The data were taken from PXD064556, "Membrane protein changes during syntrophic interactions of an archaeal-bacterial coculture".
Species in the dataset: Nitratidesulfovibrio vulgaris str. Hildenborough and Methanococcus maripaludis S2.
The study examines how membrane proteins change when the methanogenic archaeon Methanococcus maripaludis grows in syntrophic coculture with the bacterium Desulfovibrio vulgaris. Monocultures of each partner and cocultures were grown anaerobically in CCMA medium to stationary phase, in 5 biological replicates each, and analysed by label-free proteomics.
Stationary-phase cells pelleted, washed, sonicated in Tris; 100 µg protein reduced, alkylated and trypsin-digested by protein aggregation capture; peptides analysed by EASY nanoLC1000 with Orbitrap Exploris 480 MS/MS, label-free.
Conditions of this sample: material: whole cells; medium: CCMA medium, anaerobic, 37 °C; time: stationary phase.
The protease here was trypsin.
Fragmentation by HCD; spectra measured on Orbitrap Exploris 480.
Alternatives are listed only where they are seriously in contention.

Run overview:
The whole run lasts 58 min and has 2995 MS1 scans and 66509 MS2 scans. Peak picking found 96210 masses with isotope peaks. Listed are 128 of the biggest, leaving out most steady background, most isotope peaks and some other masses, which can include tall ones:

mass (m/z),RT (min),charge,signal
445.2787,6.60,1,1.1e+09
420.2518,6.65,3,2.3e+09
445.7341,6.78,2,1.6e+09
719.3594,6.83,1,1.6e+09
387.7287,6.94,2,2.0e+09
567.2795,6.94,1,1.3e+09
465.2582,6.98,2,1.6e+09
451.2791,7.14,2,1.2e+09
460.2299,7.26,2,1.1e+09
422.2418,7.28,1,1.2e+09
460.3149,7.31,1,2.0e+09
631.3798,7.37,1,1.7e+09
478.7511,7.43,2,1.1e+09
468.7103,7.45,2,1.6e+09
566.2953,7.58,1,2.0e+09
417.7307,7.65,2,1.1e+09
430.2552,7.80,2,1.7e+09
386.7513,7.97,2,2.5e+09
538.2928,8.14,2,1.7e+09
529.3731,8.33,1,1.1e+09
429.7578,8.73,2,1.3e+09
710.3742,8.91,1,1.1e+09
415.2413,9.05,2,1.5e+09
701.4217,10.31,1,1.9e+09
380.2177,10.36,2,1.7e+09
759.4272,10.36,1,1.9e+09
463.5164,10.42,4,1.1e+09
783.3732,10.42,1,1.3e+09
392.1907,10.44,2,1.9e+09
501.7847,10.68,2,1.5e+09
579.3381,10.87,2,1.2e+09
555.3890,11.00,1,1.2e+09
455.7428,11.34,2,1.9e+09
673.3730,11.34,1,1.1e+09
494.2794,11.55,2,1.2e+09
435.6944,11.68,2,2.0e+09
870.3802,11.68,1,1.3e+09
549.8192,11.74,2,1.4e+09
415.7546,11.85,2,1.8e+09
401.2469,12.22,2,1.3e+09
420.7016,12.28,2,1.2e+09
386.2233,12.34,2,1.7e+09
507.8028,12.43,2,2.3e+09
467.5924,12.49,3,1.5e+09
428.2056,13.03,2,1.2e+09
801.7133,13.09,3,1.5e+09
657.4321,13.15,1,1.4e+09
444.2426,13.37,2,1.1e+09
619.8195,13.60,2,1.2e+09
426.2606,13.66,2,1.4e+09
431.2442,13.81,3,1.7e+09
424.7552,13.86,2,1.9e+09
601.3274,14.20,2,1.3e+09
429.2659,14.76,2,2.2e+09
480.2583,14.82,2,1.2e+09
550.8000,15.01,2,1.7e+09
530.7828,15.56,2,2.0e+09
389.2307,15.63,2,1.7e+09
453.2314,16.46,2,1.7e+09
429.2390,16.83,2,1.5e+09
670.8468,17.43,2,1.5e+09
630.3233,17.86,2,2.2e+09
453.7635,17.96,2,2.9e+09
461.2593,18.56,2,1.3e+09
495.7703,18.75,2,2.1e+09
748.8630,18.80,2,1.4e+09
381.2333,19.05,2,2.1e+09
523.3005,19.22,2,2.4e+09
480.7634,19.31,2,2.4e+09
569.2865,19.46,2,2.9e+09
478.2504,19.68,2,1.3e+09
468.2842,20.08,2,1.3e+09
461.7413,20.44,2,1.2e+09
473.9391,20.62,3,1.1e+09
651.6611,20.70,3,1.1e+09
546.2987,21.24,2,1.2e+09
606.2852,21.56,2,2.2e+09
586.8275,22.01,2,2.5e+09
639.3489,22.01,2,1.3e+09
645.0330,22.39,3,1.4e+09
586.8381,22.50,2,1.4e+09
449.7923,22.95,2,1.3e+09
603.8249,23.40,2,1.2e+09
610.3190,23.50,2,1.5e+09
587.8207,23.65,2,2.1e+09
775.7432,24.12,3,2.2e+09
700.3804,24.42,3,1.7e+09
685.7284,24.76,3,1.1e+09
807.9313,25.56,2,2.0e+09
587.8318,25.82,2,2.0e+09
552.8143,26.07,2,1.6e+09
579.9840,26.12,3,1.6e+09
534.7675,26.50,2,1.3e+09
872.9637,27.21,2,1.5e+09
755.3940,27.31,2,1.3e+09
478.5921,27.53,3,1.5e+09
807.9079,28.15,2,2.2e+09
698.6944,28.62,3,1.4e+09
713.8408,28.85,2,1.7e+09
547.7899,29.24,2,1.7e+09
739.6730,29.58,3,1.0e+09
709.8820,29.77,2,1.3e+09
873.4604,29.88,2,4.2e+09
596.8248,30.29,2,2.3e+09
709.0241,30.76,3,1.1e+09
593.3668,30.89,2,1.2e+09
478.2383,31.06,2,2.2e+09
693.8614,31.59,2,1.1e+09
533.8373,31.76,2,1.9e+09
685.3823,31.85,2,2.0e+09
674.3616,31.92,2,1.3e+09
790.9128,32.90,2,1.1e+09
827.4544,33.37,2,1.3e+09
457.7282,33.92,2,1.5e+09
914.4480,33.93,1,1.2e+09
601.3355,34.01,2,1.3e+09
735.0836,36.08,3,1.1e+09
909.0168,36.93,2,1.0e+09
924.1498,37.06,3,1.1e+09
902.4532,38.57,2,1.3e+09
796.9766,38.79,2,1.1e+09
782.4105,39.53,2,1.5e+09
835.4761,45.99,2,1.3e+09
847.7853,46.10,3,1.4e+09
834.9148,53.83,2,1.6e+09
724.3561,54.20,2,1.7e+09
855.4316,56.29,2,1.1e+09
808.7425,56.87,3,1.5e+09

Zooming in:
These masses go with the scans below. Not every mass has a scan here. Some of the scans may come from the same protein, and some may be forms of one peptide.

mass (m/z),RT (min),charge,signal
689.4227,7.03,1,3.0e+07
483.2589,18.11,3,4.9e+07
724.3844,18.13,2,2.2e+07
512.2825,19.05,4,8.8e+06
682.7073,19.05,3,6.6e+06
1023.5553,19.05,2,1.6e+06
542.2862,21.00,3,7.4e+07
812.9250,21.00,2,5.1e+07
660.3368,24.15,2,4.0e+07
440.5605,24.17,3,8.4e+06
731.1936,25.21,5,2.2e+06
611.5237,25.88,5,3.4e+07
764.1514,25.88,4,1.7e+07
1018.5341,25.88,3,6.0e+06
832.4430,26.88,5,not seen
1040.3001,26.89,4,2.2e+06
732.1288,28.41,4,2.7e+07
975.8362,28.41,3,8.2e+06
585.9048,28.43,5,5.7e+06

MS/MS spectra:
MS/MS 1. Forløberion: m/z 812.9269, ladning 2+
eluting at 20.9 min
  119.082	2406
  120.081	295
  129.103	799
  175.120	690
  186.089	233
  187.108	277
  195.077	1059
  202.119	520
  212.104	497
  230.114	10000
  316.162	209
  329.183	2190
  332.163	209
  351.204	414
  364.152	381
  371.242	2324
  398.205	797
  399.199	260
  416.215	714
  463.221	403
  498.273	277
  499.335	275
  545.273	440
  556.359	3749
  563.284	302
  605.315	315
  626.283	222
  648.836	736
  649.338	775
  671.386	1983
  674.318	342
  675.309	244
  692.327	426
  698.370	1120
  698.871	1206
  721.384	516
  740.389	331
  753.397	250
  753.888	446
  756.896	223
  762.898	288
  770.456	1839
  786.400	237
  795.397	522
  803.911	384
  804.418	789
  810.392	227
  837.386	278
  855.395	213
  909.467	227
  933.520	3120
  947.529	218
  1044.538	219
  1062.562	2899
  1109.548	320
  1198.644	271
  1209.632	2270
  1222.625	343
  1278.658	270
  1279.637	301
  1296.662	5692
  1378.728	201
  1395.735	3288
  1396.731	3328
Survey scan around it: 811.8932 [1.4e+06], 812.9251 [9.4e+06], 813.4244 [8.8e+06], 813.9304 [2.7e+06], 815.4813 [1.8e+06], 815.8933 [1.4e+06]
Hits:
* TQVSFEYVDGKPVR (confident, 99%)
From: S-adenosylmethionine synthase (metK, Q729A3, Nitratidesulfovibrio vulgaris)
Peak identities:
y1: 175.120
y3: 371.242
y4: 499.335
y5: 556.359
y6: 671.386
y7: 770.456
y8: 933.520
y9: 1062.562
y10: 1209.632
y10++: 605.315
y11: 1296.662
y11++: 648.836
y12: 1395.735
y12++: 698.370
b2: 230.114
b3: 329.183
b4: 416.215
b5: 563.284
b6: 692.327
b7: 855.395
y11-H2O: 1278.658
y11-NH3: 1279.637
y13-H2O++: 753.397
y13-NH3++: 753.888
b2-H2O: 212.104
b4-H2O: 398.205
b5-H2O: 545.273
b6-H2O: 674.318
b7-H2O: 837.386
a2: 202.119
p-H2O++: 803.911
p-NH3++: 804.418
VS internal: 187.108
SFE internal: 364.152
VSFE internal: 463.221
imm(F): 120.081
y11++ isotope: 649.338
y12++ isotope: 698.871
y12 isotope: 1396.731

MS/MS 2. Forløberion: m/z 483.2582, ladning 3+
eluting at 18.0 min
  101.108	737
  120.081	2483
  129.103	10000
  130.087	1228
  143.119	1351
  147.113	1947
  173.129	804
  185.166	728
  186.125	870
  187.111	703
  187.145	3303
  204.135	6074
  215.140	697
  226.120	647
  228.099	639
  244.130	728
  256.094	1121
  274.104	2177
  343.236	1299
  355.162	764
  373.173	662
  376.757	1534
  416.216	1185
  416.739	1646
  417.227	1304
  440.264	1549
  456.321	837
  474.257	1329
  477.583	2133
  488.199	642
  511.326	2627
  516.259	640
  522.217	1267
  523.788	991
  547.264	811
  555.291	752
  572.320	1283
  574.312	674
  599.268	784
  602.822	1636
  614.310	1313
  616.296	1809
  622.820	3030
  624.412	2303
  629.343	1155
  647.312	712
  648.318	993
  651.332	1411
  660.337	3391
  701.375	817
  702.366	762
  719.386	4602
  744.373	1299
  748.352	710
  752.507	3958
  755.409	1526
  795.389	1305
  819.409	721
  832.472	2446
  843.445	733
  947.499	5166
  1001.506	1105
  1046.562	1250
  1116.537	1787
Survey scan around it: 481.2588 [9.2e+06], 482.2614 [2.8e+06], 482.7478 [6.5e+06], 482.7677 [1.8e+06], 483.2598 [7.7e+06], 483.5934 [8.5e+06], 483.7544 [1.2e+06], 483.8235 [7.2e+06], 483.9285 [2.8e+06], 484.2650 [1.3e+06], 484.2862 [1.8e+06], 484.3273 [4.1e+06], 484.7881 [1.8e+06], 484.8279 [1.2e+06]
Hits:
* KDGTVDIFRPDGK (confident, 99%)
From: S-adenosylmethionine synthase (metK, Q729A3, Nitratidesulfovibrio vulgaris)
Peak identities:
y1: 147.113
y2: 204.135
y4: 416.216
y5: 572.320
y6: 719.386
y7: 832.472
y7++: 416.739
y8: 947.499
y8++: 474.257
y9: 1046.562
y9++: 523.788
y10++: 574.312
y11++: 602.822
y12++: 660.337
b2: 244.130
b6: 616.296
b11++: 622.820
b12++: 651.332
y1-H2O: 129.103
y1-NH3: 130.087
y2-H2O: 186.125
y2-NH3: 187.111
y5-NH3: 555.291
y6-H2O: 701.375
y6-NH3: 702.366
b2-H2O: 226.120
b6-NH3: 599.268
b11-NH3++: 614.310
a1: 101.108
p-NH3+++: 477.583
DGT-H2O internal: 256.094
DGT internal: 274.104
DGTV internal: 373.173
FRPD internal: 516.259
imm(F): 120.081
Further peaks fit a co-eluting peptide: TIKLPAPVK/2 at m/z 483.82, with b2 215.140, b3 343.236, b4 456.321, y5 511.326, b6 624.412, y7 752.507

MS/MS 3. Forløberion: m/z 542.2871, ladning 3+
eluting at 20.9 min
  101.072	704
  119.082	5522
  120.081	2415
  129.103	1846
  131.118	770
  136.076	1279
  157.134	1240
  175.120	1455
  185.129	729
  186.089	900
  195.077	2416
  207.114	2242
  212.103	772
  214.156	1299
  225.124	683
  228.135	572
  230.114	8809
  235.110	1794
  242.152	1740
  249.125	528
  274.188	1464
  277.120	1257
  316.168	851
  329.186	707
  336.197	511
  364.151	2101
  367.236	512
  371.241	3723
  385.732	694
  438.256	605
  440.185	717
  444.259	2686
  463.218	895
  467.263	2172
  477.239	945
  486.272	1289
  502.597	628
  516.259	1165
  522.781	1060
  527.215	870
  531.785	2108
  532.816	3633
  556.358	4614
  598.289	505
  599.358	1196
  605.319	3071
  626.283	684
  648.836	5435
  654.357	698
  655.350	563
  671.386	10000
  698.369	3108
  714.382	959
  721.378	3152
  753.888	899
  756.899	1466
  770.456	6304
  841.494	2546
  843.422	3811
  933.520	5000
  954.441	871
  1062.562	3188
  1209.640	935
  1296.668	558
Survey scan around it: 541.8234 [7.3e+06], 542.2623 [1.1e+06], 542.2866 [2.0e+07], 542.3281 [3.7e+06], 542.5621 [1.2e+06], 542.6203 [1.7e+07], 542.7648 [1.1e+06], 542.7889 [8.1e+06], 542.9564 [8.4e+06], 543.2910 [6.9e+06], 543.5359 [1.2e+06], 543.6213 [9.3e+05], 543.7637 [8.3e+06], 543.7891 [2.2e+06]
The same neutral mass as scan 1, at another charge and at about the same time. Recurring here: scan 1's y7, y8, y9, y10, y10++, y11, y11++ and y12++.
Hits:
* TQVSFEYVDGKPVR (confident, 99%)
From: S-adenosylmethionine synthase (metK, Q729A3, Nitratidesulfovibrio vulgaris)
Peak identities:
y1: 175.120
y2: 274.188
y3: 371.241
y5: 556.358
y6: 671.386
y6++: 336.197
y7: 770.456
y7++: 385.732
y8: 933.520
y8++: 467.263
y9: 1062.562
y9++: 531.785
y10: 1209.640
y10++: 605.319
y11: 1296.668
y11++: 648.836
y12++: 698.369
b2: 230.114
b3: 329.186
y6-NH3: 654.357
y9-H2O++: 522.781
y13-NH3++: 753.888
b2-H2O: 212.103
SF-CO internal: 207.114
QV internal: 228.135
SF internal: 235.110
FE-CO internal: 249.125
FE internal: 277.120
SFE internal: 364.151
FEY internal: 440.185
VSFE internal: 463.218
SFEY internal: 527.215
imm(Q): 101.072
imm(F): 120.081
imm(Y): 136.076

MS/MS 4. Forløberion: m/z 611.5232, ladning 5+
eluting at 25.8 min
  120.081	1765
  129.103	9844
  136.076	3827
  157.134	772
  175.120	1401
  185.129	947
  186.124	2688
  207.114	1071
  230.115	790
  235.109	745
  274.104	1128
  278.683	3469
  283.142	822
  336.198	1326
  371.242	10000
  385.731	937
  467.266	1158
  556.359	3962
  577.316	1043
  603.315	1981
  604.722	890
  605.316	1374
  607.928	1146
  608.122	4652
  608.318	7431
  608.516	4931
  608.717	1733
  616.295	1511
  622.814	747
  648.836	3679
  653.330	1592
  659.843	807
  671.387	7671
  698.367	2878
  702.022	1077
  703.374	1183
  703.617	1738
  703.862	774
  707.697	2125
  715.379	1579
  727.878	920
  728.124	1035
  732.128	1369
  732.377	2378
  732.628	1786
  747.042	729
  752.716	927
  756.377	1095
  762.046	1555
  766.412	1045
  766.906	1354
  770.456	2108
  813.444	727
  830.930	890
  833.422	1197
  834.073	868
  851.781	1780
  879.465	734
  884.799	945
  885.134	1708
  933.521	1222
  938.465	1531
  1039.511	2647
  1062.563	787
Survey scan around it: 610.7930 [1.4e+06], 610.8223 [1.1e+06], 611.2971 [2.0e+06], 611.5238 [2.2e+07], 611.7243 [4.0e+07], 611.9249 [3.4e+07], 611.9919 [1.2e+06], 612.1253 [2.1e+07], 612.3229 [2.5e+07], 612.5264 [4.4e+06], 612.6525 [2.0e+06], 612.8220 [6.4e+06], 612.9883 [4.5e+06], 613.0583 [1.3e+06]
Compared with scan 3, this peptide measures about 1428.74 Da heavier. Recurring here: scan 3's y7, y7++, y8, y8++, y9, y10++, y11++ and y12++.
Hits:
* KDGTVDIFRPDGKTQVSFEYVDGKPVR (confident, 99%)
From: S-adenosylmethionine synthase (metK, Q729A3, Nitratidesulfovibrio vulgaris)
Peak identities:
y1: 175.120
y3: 371.242
y3++: 186.124
y5: 556.359
y5++: 278.683
y6: 671.387
y6++: 336.198
y7: 770.456
y7++: 385.731
y8: 933.521
y8++: 467.266
y9: 1062.563
y10++: 605.316
y11++: 648.836
y12++: 698.367
y21+++: 813.444
y22+++: 851.781
y23+++: 884.799
b6: 616.295
b11++: 622.814
b13++: 715.379
b16++: 879.465
b19+++: 707.697
b20+++: 762.046
b22+++: 833.422
b3-H2O: 283.142
p-H2O^5: 607.928
p-NH3^5: 608.122
SF-CO internal: 207.114
TQ internal: 230.115
SF internal: 235.109
DGT internal: 274.104
imm(F): 120.081
imm(Y): 136.076
p-NH3^5 isotope: 608.318
p-NH3^5 2nd isotope: 608.516
p-NH3^5 3rd isotope: 608.717
y23+++ isotope: 885.134
Further peaks fit a co-eluting peptide: LATGDLSYIDR/2 at m/z 612.32, with b2 185.129, y5 653.330, y6 766.412, y8 938.465, y9 1039.511

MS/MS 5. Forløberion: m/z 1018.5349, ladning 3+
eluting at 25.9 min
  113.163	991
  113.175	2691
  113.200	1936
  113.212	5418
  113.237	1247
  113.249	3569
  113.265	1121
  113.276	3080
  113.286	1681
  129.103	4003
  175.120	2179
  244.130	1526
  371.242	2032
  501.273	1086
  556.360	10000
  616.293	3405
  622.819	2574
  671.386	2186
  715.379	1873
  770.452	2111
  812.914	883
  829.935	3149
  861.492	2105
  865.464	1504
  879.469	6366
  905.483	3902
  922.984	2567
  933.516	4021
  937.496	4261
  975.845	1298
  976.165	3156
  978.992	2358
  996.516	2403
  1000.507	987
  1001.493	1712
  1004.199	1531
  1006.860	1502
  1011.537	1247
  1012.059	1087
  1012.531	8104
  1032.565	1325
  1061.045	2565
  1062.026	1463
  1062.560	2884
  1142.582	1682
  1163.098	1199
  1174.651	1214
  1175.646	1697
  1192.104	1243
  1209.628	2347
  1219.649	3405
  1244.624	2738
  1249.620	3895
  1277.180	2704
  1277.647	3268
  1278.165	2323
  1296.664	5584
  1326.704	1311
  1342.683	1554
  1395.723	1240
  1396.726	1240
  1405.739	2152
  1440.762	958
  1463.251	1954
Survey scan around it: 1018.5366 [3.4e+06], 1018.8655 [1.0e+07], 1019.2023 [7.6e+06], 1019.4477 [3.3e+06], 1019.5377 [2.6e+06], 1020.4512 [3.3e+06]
Same neutral mass as scan 4, at another charge and at about the same time. The peaks in common include scan 4's b16++, y1, y3, y5, y6, y7, y8 and y9.
Hits:
* KDGTVDIFRPDGKTQVSFEYVDGKPVR (confident, 99%)
From: S-adenosylmethionine synthase (metK, Q729A3, Nitratidesulfovibrio vulgaris)
Peak identities:
y1: 175.120
y3: 371.242
y5: 556.360
y6: 671.386
y7: 770.452
y8: 933.516
y9: 1062.560
y10: 1209.628
y11: 1296.664
y12: 1395.723
y14++: 812.914
y16++: 905.483
y18++: 1011.537
y20++: 1163.098
y21++: 1219.649
y22++: 1277.180
y23++: 1326.704
y25++: 1405.739
y25+++: 937.496
y26++: 1463.251
b2: 244.130
b5: 501.273
b6: 616.293
b9: 1032.565
b11: 1244.624
b11++: 622.819
b13++: 715.379
b15++: 829.935
b16++: 879.469
b17++: 922.984
b18++: 996.516
b19++: 1061.045
b20++: 1142.582
b21++: 1192.104
b22++: 1249.620
y25-H2O++: 1396.726
p-H2O+++: 1012.531

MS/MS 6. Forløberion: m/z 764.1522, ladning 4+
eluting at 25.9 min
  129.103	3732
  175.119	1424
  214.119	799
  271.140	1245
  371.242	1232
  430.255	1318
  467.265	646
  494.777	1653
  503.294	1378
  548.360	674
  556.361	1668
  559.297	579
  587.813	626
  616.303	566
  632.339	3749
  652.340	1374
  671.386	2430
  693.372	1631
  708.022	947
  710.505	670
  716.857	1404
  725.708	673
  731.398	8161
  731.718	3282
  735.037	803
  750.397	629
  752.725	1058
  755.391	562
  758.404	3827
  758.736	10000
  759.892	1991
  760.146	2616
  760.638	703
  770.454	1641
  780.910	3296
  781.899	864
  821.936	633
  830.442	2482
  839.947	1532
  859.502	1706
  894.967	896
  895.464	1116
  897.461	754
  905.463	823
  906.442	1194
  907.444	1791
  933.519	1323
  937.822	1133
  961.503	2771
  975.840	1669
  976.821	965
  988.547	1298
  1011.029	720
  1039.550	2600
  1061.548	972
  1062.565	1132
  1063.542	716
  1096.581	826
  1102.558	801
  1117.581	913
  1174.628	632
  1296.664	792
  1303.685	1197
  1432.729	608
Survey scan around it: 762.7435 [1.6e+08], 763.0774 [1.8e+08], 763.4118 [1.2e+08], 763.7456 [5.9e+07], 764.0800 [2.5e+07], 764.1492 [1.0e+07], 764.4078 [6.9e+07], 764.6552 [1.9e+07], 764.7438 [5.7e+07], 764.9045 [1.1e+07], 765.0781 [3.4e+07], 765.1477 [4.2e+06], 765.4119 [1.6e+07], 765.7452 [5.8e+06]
The same neutral mass as scan 4, in a different charge state and at about the same time. Shared peaks include scan 4's y1, y3, y5, y6, y7, y8, y8++ and y9.
Hits:
* KDGTVDIFRPDGKTQVSFEYVDGKPVR (probable, 90%)
From: S-adenosylmethionine synthase (metK, Q729A3, Nitratidesulfovibrio vulgaris)
Peak identities:
y1: 175.119
y3: 371.242
y5: 556.361
y6: 671.386
y7: 770.454
y8: 933.519
y8++: 467.265
y9: 1062.565
y11: 1296.664
y26+++: 975.840
b6: 616.303
p-NH3++++: 759.892
p-NH3++++ isotope: 760.146
Further peaks fit a co-eluting peptide: VNGVKDREYLEEKVEQSLR/3 at m/z 764.41, with b2 214.119, b3 271.140, y4 503.294, y5 632.339, y7 859.502, y8 988.547, b9 1061.548, b10 1174.628

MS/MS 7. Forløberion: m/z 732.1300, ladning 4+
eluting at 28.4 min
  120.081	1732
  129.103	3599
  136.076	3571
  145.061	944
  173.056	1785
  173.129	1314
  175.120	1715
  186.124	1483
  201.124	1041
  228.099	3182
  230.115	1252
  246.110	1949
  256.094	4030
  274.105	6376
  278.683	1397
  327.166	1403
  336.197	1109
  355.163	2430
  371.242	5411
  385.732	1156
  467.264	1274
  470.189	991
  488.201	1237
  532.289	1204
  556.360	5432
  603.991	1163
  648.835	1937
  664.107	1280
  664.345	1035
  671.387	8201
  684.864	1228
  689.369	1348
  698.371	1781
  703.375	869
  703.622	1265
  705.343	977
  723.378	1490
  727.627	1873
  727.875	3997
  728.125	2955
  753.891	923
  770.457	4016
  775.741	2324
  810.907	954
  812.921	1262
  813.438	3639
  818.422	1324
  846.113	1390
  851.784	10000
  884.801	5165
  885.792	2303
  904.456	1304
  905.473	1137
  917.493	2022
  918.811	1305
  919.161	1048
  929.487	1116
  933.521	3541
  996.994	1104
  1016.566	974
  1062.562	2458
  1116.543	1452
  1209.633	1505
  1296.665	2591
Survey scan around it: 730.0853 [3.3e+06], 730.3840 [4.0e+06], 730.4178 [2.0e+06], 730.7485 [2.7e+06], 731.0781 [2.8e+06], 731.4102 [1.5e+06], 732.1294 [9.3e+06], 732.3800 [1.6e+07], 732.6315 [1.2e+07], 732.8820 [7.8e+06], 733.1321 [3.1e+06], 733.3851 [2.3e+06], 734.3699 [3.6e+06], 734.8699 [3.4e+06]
Compared with scan 4, the neutral mass is about 128.09 Da lighter. The peaks in common include that scan's y8, y8++, y9, y11++, y12++, y21+++, y22+++ and y23+++. Moved by the same mass: scan 4's b6 to 488.201 (b5 here).
Hits:
* DGTVDIFRPDGKTQVSFEYVDGKPVR (confident, 99%)
From: S-adenosylmethionine synthase (metK, Q729A3, Nitratidesulfovibrio vulgaris)
Peak identities:
y1: 175.120
y3: 371.242
y3++: 186.124
y5: 556.360
y5++: 278.683
y6: 671.387
y6++: 336.197
y7: 770.457
y7++: 385.732
y8: 933.521
y8++: 467.264
y9: 1062.562
y10: 1209.633
y11: 1296.665
y11++: 648.835
y12++: 698.371
y14++: 812.921
y16+++: 603.991
y20+++: 775.741
y21+++: 813.438
y22+++: 851.784
y23+++: 884.801
y25++++: 703.375
b2: 173.056
b3: 274.105
b5: 488.201
b8: 904.456
b10: 1116.543
b18++: 996.994
y12-H2O++: 689.369
y13-NH3++: 753.891
b3-H2O: 256.094
b4-H2O: 355.163
b5-H2O: 470.189
a2: 145.061
a3: 246.110
p-H2O++++: 727.627
p-NH3++++: 727.875
TV-CO internal: 173.129
TV internal: 201.124
TQ internal: 230.115
DIFR internal: 532.289
imm(F): 120.081
imm(Y): 136.076
y25++++ isotope: 703.622
p-NH3++++ isotope: 728.125

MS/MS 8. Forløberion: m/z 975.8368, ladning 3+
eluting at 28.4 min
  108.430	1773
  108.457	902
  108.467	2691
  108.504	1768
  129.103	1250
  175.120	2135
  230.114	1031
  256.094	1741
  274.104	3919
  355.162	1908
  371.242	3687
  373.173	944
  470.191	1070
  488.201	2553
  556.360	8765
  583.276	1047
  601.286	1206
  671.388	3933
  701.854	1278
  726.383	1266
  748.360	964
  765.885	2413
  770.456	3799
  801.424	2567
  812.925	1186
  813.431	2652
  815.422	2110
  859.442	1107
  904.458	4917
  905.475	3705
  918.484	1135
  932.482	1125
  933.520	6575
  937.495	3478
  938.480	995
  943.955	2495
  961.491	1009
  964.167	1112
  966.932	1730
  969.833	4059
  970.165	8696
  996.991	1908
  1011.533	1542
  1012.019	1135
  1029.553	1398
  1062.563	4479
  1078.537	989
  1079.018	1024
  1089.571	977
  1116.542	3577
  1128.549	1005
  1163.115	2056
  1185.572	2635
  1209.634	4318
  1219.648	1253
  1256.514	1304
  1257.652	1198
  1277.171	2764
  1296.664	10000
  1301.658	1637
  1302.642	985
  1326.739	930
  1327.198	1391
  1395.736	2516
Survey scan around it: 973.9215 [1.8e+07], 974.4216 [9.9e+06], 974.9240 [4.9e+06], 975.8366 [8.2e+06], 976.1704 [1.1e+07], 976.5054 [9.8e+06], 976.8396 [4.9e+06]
Same neutral mass as scan 7, at another charge and at about the same time. The peaks in common include that scan's y5, y6, y7, y8, y9, y10, y11 and y14++.
Hits:
* DGTVDIFRPDGKTQVSFEYVDGKPVR (confident, 99%)
From: S-adenosylmethionine synthase (metK, Q729A3, Nitratidesulfovibrio vulgaris)
Peak identities:
y1: 175.120
y3: 371.242
y5: 556.360
y6: 671.388
y7: 770.456
y8: 933.520
y9: 1062.563
y10: 1209.634
y11: 1296.664
y12: 1395.736
y14++: 812.925
y16++: 905.475
y18++: 1011.533
y19++: 1089.571
y20++: 1163.115
y21++: 1219.648
y22++: 1277.171
y24+++: 918.484
y25+++: 937.495
b3: 274.104
b4: 373.173
b5: 488.201
b6: 601.286
b7: 748.360
b8: 904.458
b10: 1116.542
b12: 1301.658
b13++: 701.854
b14++: 765.885
b15++: 815.422
b18++: 996.991
b21++: 1185.572
b3-H2O: 256.094
b4-H2O: 355.162
b5-H2O: 470.191
b6-H2O: 583.276
p-H2O+++: 969.833
p-NH3+++: 970.165
TQ internal: 230.114

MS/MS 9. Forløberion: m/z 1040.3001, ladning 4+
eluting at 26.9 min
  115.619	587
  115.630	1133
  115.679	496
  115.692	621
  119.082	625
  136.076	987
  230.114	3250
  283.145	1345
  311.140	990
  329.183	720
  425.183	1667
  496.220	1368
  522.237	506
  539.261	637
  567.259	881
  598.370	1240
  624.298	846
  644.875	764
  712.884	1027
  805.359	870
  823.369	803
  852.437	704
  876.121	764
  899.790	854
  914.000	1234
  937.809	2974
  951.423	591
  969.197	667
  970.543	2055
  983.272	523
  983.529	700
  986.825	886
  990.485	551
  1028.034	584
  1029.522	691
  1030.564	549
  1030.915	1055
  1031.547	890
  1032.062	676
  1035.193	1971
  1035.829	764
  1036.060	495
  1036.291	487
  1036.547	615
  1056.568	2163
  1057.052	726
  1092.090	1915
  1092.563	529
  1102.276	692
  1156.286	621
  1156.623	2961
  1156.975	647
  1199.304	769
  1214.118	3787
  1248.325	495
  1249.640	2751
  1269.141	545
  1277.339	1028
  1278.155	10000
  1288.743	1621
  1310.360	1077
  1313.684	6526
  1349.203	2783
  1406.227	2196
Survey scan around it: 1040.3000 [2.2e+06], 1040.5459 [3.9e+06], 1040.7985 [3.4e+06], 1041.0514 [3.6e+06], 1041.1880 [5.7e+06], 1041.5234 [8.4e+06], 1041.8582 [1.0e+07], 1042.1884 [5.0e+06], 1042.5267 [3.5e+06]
Hits:
* TQVSFEYVDGKPVRINNVVVSTQHKDSASQADIIDAVK (possible, 60%)
* something unlisted (possible, 40%)
From: S-adenosylmethionine synthase (metK, Q729A3, Nitratidesulfovibrio vulgaris), if the peptide is right
Peak identities:
y20++: 1056.568
y29+++: 1030.564
y32+++: 1156.286
y33+++: 1199.304
y34+++: 1248.325
y35+++: 1277.339
y36+++: 1310.360
b2: 230.114
b3: 329.183
imm(Y): 136.076
Further peaks fit a co-eluting peptide: YFNAAGADEAGDIGESHKPETHLIPNVLR/3 at m/z 1041.19, with b2 311.140, b3 425.183, b4 496.220, b5 567.259, y5 598.370, y11 1288.743

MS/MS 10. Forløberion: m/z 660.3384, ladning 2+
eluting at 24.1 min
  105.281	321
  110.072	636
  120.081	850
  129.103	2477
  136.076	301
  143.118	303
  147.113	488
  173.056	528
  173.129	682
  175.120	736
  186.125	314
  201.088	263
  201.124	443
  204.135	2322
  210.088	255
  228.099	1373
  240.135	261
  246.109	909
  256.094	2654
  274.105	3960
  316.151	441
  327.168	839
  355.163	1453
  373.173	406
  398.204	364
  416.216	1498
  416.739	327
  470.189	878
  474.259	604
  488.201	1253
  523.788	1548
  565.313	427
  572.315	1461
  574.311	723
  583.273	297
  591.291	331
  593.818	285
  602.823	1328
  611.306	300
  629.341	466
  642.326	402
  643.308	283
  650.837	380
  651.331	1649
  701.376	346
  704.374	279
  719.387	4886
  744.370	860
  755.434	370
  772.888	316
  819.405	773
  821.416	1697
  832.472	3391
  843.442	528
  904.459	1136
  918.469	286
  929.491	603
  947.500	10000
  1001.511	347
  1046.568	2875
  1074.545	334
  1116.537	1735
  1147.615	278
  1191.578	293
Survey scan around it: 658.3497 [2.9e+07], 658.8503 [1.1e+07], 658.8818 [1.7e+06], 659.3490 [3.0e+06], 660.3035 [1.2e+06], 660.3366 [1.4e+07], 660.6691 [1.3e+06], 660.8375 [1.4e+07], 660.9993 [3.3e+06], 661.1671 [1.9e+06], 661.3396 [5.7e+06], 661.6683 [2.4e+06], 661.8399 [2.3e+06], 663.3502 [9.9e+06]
Compared with scan 2, the neutral mass is about 128.09 Da lighter. Recurring here: that scan's y6, y7, y7++, y8, y9, y9++, y10++ and y11++. Shifted by that mass: that scan's b6 to 488.201 (b5 here).
Hits:
* DGTVDIFRPDGK (confident, 99%)
From: S-adenosylmethionine synthase (metK, Q729A3, Nitratidesulfovibrio vulgaris)
Peak identities:
y1: 147.113
y2: 204.135
y4: 416.216
y5: 572.315
y6: 719.387
y7: 832.472
y7++: 416.739
y8: 947.500
y9: 1046.568
y9++: 523.788
y10: 1147.615
y10++: 574.311
y11++: 602.823
b2: 173.056
b3: 274.105
b4: 373.173
b5: 488.201
b8: 904.459
b9: 1001.511
b10: 1116.537
y1-H2O: 129.103
y2-H2O: 186.125
y4-H2O: 398.204
y6-H2O: 701.376
y8-H2O: 929.491
y11-H2O++: 593.818
b3-H2O: 256.094
b4-H2O: 355.163
b5-H2O: 470.189
b6-H2O: 583.273
a3: 246.109
p-H2O++: 651.331
TV-CO internal: 173.129
TV internal: 201.124
TVD internal: 316.151
imm(F): 120.081

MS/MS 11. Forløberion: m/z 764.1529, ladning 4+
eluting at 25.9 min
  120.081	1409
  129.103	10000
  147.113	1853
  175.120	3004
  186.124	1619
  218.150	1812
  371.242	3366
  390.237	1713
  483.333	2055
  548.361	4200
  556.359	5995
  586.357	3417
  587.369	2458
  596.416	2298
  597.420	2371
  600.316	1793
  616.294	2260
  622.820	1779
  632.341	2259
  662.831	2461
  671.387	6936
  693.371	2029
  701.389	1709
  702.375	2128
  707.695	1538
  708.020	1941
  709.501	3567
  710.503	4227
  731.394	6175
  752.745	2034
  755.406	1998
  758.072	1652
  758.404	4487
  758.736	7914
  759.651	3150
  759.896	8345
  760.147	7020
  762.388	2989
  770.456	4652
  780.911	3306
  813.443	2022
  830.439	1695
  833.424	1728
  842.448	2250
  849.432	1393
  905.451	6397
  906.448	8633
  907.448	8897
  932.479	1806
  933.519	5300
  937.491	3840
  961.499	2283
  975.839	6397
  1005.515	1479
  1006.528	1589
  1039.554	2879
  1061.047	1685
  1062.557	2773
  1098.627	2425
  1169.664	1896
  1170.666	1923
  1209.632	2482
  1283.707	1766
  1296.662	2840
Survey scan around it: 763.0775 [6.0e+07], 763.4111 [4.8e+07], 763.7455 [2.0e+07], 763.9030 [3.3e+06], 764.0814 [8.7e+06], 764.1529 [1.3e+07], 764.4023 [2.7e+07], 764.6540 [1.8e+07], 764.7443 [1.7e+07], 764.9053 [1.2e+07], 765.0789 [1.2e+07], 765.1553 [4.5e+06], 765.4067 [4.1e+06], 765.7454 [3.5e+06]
Same neutral mass as scan 5, in a different charge state and at about the same time. The peaks in common include that scan's y5, y6, y7, y8, y9, y10, y11 and y25+++.
Hits:
* KDGTVDIFRPDGKTQVSFEYVDGKPVR (confident, 99%)
From: S-adenosylmethionine synthase (metK, Q729A3, Nitratidesulfovibrio vulgaris)
Peak identities:
y1: 175.120
y3: 371.242
y3++: 186.124
y5: 556.359
y6: 671.387
y7: 770.456
y8: 933.519
y9: 1062.557
y10: 1209.632
y11: 1296.662
y21+++: 813.443
y25+++: 937.491
y26+++: 975.839
b6: 616.294
b11++: 622.820
b19++: 1061.047
b19+++: 707.695
b22+++: 833.424
p-H2O++++: 759.651
p-NH3++++: 759.896
imm(F): 120.081
p-NH3++++ isotope: 760.147
Further peaks fit a co-eluting peptide: KAAVILISDGEANVGM(ox)DPVTAAK/3 at m/z 762.74, with y1 147.113, y2 218.150, y4 390.237, b5 483.333, y6 586.357, b6 596.416, y7 701.389, b7 709.501

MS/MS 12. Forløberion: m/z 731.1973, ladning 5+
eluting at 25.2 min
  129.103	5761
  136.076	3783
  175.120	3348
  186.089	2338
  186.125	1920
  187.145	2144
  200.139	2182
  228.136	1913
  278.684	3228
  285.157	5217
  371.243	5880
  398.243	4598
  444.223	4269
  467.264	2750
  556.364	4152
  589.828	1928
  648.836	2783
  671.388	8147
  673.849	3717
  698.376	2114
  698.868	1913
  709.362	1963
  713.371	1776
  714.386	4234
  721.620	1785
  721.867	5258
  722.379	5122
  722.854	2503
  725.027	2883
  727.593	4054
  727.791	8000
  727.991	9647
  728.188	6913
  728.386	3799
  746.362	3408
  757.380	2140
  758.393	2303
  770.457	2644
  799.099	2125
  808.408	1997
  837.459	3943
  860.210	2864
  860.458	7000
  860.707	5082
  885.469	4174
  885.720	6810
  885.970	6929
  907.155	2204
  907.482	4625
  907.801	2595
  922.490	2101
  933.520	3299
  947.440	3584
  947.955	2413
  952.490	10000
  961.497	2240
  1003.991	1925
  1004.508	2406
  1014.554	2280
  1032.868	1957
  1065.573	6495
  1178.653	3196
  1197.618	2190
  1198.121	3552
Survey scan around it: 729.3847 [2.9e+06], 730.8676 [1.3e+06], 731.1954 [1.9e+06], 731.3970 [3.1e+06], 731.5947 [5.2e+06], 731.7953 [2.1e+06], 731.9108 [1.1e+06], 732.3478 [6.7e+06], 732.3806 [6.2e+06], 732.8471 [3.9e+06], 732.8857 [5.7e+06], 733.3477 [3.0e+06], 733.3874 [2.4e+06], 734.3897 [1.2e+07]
Compared with scan 5, the neutral mass is about 598.37 Da heavier. Recurring here: that scan's y1, y3, y5, y6, y7 and y8. Shifted by that mass, divided by the ion's charge: that scan's b13++ to 1014.554 (b18++ here), b16++ to 1178.653 (b21++ here).
Hits:
* LTEVRKDGTVDIFRPDGKTQVSFEYVDGKPVR (probable, 90%)
From: S-adenosylmethionine synthase (metK, Q729A3, Nitratidesulfovibrio vulgaris)
Peak identities:
y1: 175.120
y3: 371.243
y3++: 186.125
y5: 556.364
y5++: 278.684
y6: 671.388
y7: 770.457
y8: 933.520
y8++: 467.264
y11++: 648.836
y12++: 698.376
b18++: 1014.554
b21++: 1178.653
b24+++: 907.155
b25+++: 961.497
b27+++: 1032.868
b11-NH3: 1197.618
a2: 187.145
p-H2O^5: 727.593
p-NH3^5: 727.791
imm(Y): 136.076
p-NH3^5 isotope: 727.991
p-NH3^5 2nd isotope: 728.188
p-NH3^5 3rd isotope: 728.386
b24+++ isotope: 907.482

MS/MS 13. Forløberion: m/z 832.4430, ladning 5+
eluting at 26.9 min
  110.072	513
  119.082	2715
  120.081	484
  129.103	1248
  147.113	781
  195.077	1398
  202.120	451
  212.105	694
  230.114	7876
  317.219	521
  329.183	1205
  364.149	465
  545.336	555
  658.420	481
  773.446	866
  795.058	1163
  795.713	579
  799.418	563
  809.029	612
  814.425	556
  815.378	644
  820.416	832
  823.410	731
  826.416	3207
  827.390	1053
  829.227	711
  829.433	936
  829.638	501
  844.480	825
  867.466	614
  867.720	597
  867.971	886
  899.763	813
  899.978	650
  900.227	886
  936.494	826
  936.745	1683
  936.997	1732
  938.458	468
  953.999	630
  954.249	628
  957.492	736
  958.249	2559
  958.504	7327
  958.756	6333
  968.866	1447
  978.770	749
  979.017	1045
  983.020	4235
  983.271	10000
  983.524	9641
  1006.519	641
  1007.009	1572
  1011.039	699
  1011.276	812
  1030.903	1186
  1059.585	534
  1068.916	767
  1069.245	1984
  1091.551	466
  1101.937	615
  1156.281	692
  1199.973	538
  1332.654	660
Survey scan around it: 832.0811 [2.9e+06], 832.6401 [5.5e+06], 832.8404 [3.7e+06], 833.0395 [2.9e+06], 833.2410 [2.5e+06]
Hits:
* TQVSFEYVDGKPVRINNVVVSTQHKDSASQADIIDAVK (probable, 90%)
From: S-adenosylmethionine synthase (metK, Q729A3, Nitratidesulfovibrio vulgaris)
Peak identities:
y1: 147.113
y3: 317.219
y5: 545.336
y6: 658.420
y7: 773.446
y8: 844.480
y10: 1059.585
y13: 1332.654
y15++: 799.418
y18++: 957.492
y19++: 1007.009
y26+++: 936.494
y27+++: 968.866
y30+++: 1068.916
y31+++: 1101.937
y32+++: 1156.281
b2: 230.114
b3: 329.183
y1-H2O: 129.103
b2-H2O: 212.105
a2: 202.120
SFE internal: 364.149
imm(H): 110.072
imm(F): 120.081
y30+++ isotope: 1069.245

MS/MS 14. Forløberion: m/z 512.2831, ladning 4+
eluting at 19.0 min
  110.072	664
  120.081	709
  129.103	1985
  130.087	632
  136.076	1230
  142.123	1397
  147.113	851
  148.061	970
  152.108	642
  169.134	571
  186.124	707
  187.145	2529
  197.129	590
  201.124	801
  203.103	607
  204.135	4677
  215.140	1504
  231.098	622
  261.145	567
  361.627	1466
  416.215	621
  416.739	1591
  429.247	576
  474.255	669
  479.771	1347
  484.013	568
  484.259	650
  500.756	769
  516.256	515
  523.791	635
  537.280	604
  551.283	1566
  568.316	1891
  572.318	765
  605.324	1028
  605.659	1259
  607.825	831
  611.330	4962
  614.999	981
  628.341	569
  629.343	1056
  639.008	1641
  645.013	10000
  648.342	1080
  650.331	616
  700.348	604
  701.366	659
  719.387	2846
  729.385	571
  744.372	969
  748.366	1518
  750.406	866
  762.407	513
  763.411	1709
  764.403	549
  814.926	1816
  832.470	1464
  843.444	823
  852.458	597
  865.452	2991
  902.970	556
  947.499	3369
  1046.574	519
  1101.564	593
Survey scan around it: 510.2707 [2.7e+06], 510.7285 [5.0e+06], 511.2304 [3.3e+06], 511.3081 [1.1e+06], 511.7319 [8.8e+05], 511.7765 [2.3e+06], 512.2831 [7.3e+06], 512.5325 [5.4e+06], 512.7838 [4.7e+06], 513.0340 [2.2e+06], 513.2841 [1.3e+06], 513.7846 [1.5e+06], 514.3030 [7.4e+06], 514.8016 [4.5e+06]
Relative to scan 2, the neutral mass is about 598.35 Da heavier. Recurring here: that scan's y5, y6, y7, y7++, y8, y8++, y9 and y9++.
Hits:
* LTEVRKDGTVDIFRPDGK (confident, 99%)
From: S-adenosylmethionine synthase (metK, Q729A3, Nitratidesulfovibrio vulgaris)
Peak identities:
y1: 147.113
y2: 204.135
y4: 416.215
y5: 572.318
y6: 719.387
y7: 832.470
y7++: 416.739
y8: 947.499
y8++: 474.255
y9: 1046.574
y9++: 523.791
y15+++: 568.316
y16+++: 611.330
y17+++: 645.013
y17++++: 484.013
b2: 215.140
b11++: 607.825
b16+++: 614.999
y1-H2O: 129.103
y1-NH3: 130.087
y2-H2O: 186.124
b2-H2O: 197.129
b13-NH3++: 729.385
a2: 187.145
TV internal: 201.124
TE-CO internal: 203.103
TE internal: 231.098
FRPD internal: 516.256
imm(F): 120.081

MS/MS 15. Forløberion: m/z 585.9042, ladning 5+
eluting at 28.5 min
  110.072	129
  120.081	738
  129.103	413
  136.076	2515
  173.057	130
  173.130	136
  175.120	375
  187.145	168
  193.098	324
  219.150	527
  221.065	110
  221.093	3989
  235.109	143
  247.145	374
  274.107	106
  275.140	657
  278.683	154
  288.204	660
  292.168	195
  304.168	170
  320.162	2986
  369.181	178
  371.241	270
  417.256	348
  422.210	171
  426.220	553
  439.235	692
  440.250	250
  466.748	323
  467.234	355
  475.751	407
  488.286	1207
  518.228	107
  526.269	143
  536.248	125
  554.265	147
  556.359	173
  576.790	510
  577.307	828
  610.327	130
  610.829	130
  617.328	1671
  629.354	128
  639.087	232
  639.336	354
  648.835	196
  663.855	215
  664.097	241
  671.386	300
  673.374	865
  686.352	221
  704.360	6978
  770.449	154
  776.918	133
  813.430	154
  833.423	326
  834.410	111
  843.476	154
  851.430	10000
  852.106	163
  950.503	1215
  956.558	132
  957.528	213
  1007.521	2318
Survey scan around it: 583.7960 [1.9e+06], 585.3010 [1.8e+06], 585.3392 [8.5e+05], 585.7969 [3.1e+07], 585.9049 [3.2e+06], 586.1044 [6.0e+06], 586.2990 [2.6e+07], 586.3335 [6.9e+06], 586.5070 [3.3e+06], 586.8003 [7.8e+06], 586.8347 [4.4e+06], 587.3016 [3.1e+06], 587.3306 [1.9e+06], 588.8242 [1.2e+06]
Same neutral mass as scan 8, in a different charge state and at about the same time. Recurring here: that scan's b3, y1, y3, y5, y6 and y7.
Hits:
* DGTVDIFRPDGKTQVSFEYVDGKPVR (probable, 90%)
From: S-adenosylmethionine synthase (metK, Q729A3, Nitratidesulfovibrio vulgaris)
Peak identities:
y1: 175.120
y3: 371.241
y5: 556.359
y5++: 278.683
y6: 671.386
y7: 770.449
y11++: 648.835
y21+++: 813.430
b2: 173.057
b3: 274.107
imm(F): 120.081
imm(Y): 136.076

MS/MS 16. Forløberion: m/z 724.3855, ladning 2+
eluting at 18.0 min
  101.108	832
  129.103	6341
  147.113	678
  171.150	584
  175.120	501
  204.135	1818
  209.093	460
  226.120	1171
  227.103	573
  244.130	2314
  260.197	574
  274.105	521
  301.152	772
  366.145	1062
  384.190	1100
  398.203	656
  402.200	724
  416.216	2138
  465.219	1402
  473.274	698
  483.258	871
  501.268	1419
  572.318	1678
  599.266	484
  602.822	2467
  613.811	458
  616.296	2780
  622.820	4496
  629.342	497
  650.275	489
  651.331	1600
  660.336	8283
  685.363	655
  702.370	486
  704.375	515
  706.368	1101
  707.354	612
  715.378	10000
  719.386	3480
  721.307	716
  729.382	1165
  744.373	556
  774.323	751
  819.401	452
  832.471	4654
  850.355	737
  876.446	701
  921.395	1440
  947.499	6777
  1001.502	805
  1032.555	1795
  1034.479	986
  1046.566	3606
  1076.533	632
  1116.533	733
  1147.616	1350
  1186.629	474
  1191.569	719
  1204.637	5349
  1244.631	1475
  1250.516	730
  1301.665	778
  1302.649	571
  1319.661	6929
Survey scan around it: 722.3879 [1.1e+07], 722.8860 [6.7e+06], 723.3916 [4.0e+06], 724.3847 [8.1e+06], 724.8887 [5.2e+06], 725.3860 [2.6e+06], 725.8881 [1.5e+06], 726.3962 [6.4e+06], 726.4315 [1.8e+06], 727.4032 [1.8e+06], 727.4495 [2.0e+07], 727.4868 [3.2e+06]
The same neutral mass as scan 2, at another charge and at about the same time. The peaks in common include that scan's y4, y5, y6, y7, y8, y9, y11++ and y12++.
Hits:
* KDGTVDIFRPDGK (confident, 99%)
From: S-adenosylmethionine synthase (metK, Q729A3, Nitratidesulfovibrio vulgaris)
Peak identities:
y1: 147.113
y2: 204.135
y4: 416.216
y5: 572.318
y6: 719.386
y7: 832.471
y8: 947.499
y9: 1046.566
y10: 1147.616
y11: 1204.637
y11++: 602.822
y12: 1319.661
y12++: 660.336
b2: 244.130
b3: 301.152
b4: 402.200
b5: 501.268
b6: 616.296
b7: 729.382
b8: 876.446
b9: 1032.555
b11: 1244.631
b11++: 622.820
b12: 1301.665
b12++: 651.331
y1-H2O: 129.103
y4-H2O: 398.203
y11-H2O: 1186.629
y12-NH3: 1302.649
b2-H2O: 226.120
b2-NH3: 227.103
b4-H2O: 384.190
b5-H2O: 483.258
b6-NH3: 599.266
b11-H2O++: 613.811
a1: 101.108
a5: 473.274
p-H2O++: 715.378
DGT internal: 274.105

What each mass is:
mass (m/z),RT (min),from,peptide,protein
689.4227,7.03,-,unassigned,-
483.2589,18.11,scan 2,KDGTVDIFRPDGK,metK
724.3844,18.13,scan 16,KDGTVDIFRPDGK,metK
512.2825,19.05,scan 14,LTEVRKDGTVDIFRPDGK,metK
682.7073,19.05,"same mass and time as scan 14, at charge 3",LTEVRKDGTVDIFRPDGK,metK
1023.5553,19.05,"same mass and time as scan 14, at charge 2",LTEVRKDGTVDIFRPDGK,metK
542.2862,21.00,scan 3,TQVSFEYVDGKPVR,metK
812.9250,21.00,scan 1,TQVSFEYVDGKPVR,metK
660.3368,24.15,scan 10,DGTVDIFRPDGK,metK
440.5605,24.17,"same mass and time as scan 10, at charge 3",DGTVDIFRPDGK,metK
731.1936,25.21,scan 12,LTEVRKDGTVDIFRPDGKTQVSFEYVDGKPVR,metK
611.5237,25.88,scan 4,KDGTVDIFRPDGKTQVSFEYVDGKPVR,metK
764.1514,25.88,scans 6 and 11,KDGTVDIFRPDGKTQVSFEYVDGKPVR,metK
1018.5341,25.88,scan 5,KDGTVDIFRPDGKTQVSFEYVDGKPVR,metK
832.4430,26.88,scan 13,TQVSFEYVDGKPVRINNVVVSTQHKDSASQADIIDAVK,metK
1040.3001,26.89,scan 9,TQVSFEYVDGKPVRINNVVVSTQHKDSASQADIIDAVK (uncertain),"metK, if the peptide is right"
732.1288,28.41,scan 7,DGTVDIFRPDGKTQVSFEYVDGKPVR,metK
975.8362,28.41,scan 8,DGTVDIFRPDGKTQVSFEYVDGKPVR,metK
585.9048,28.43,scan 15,DGTVDIFRPDGKTQVSFEYVDGKPVR,metK

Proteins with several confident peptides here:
- Scans 1, 2, 3, 4, 5, 6, 7, 8, 10, 11, 12, 13, 14, 15 and 16: 8 peptides of S-adenosylmethionine synthase (metK, Q729A3, Nitratidesulfovibrio vulgaris). These scans cover residues 153-208 of its 391 residues. Scan 9 may belong here too.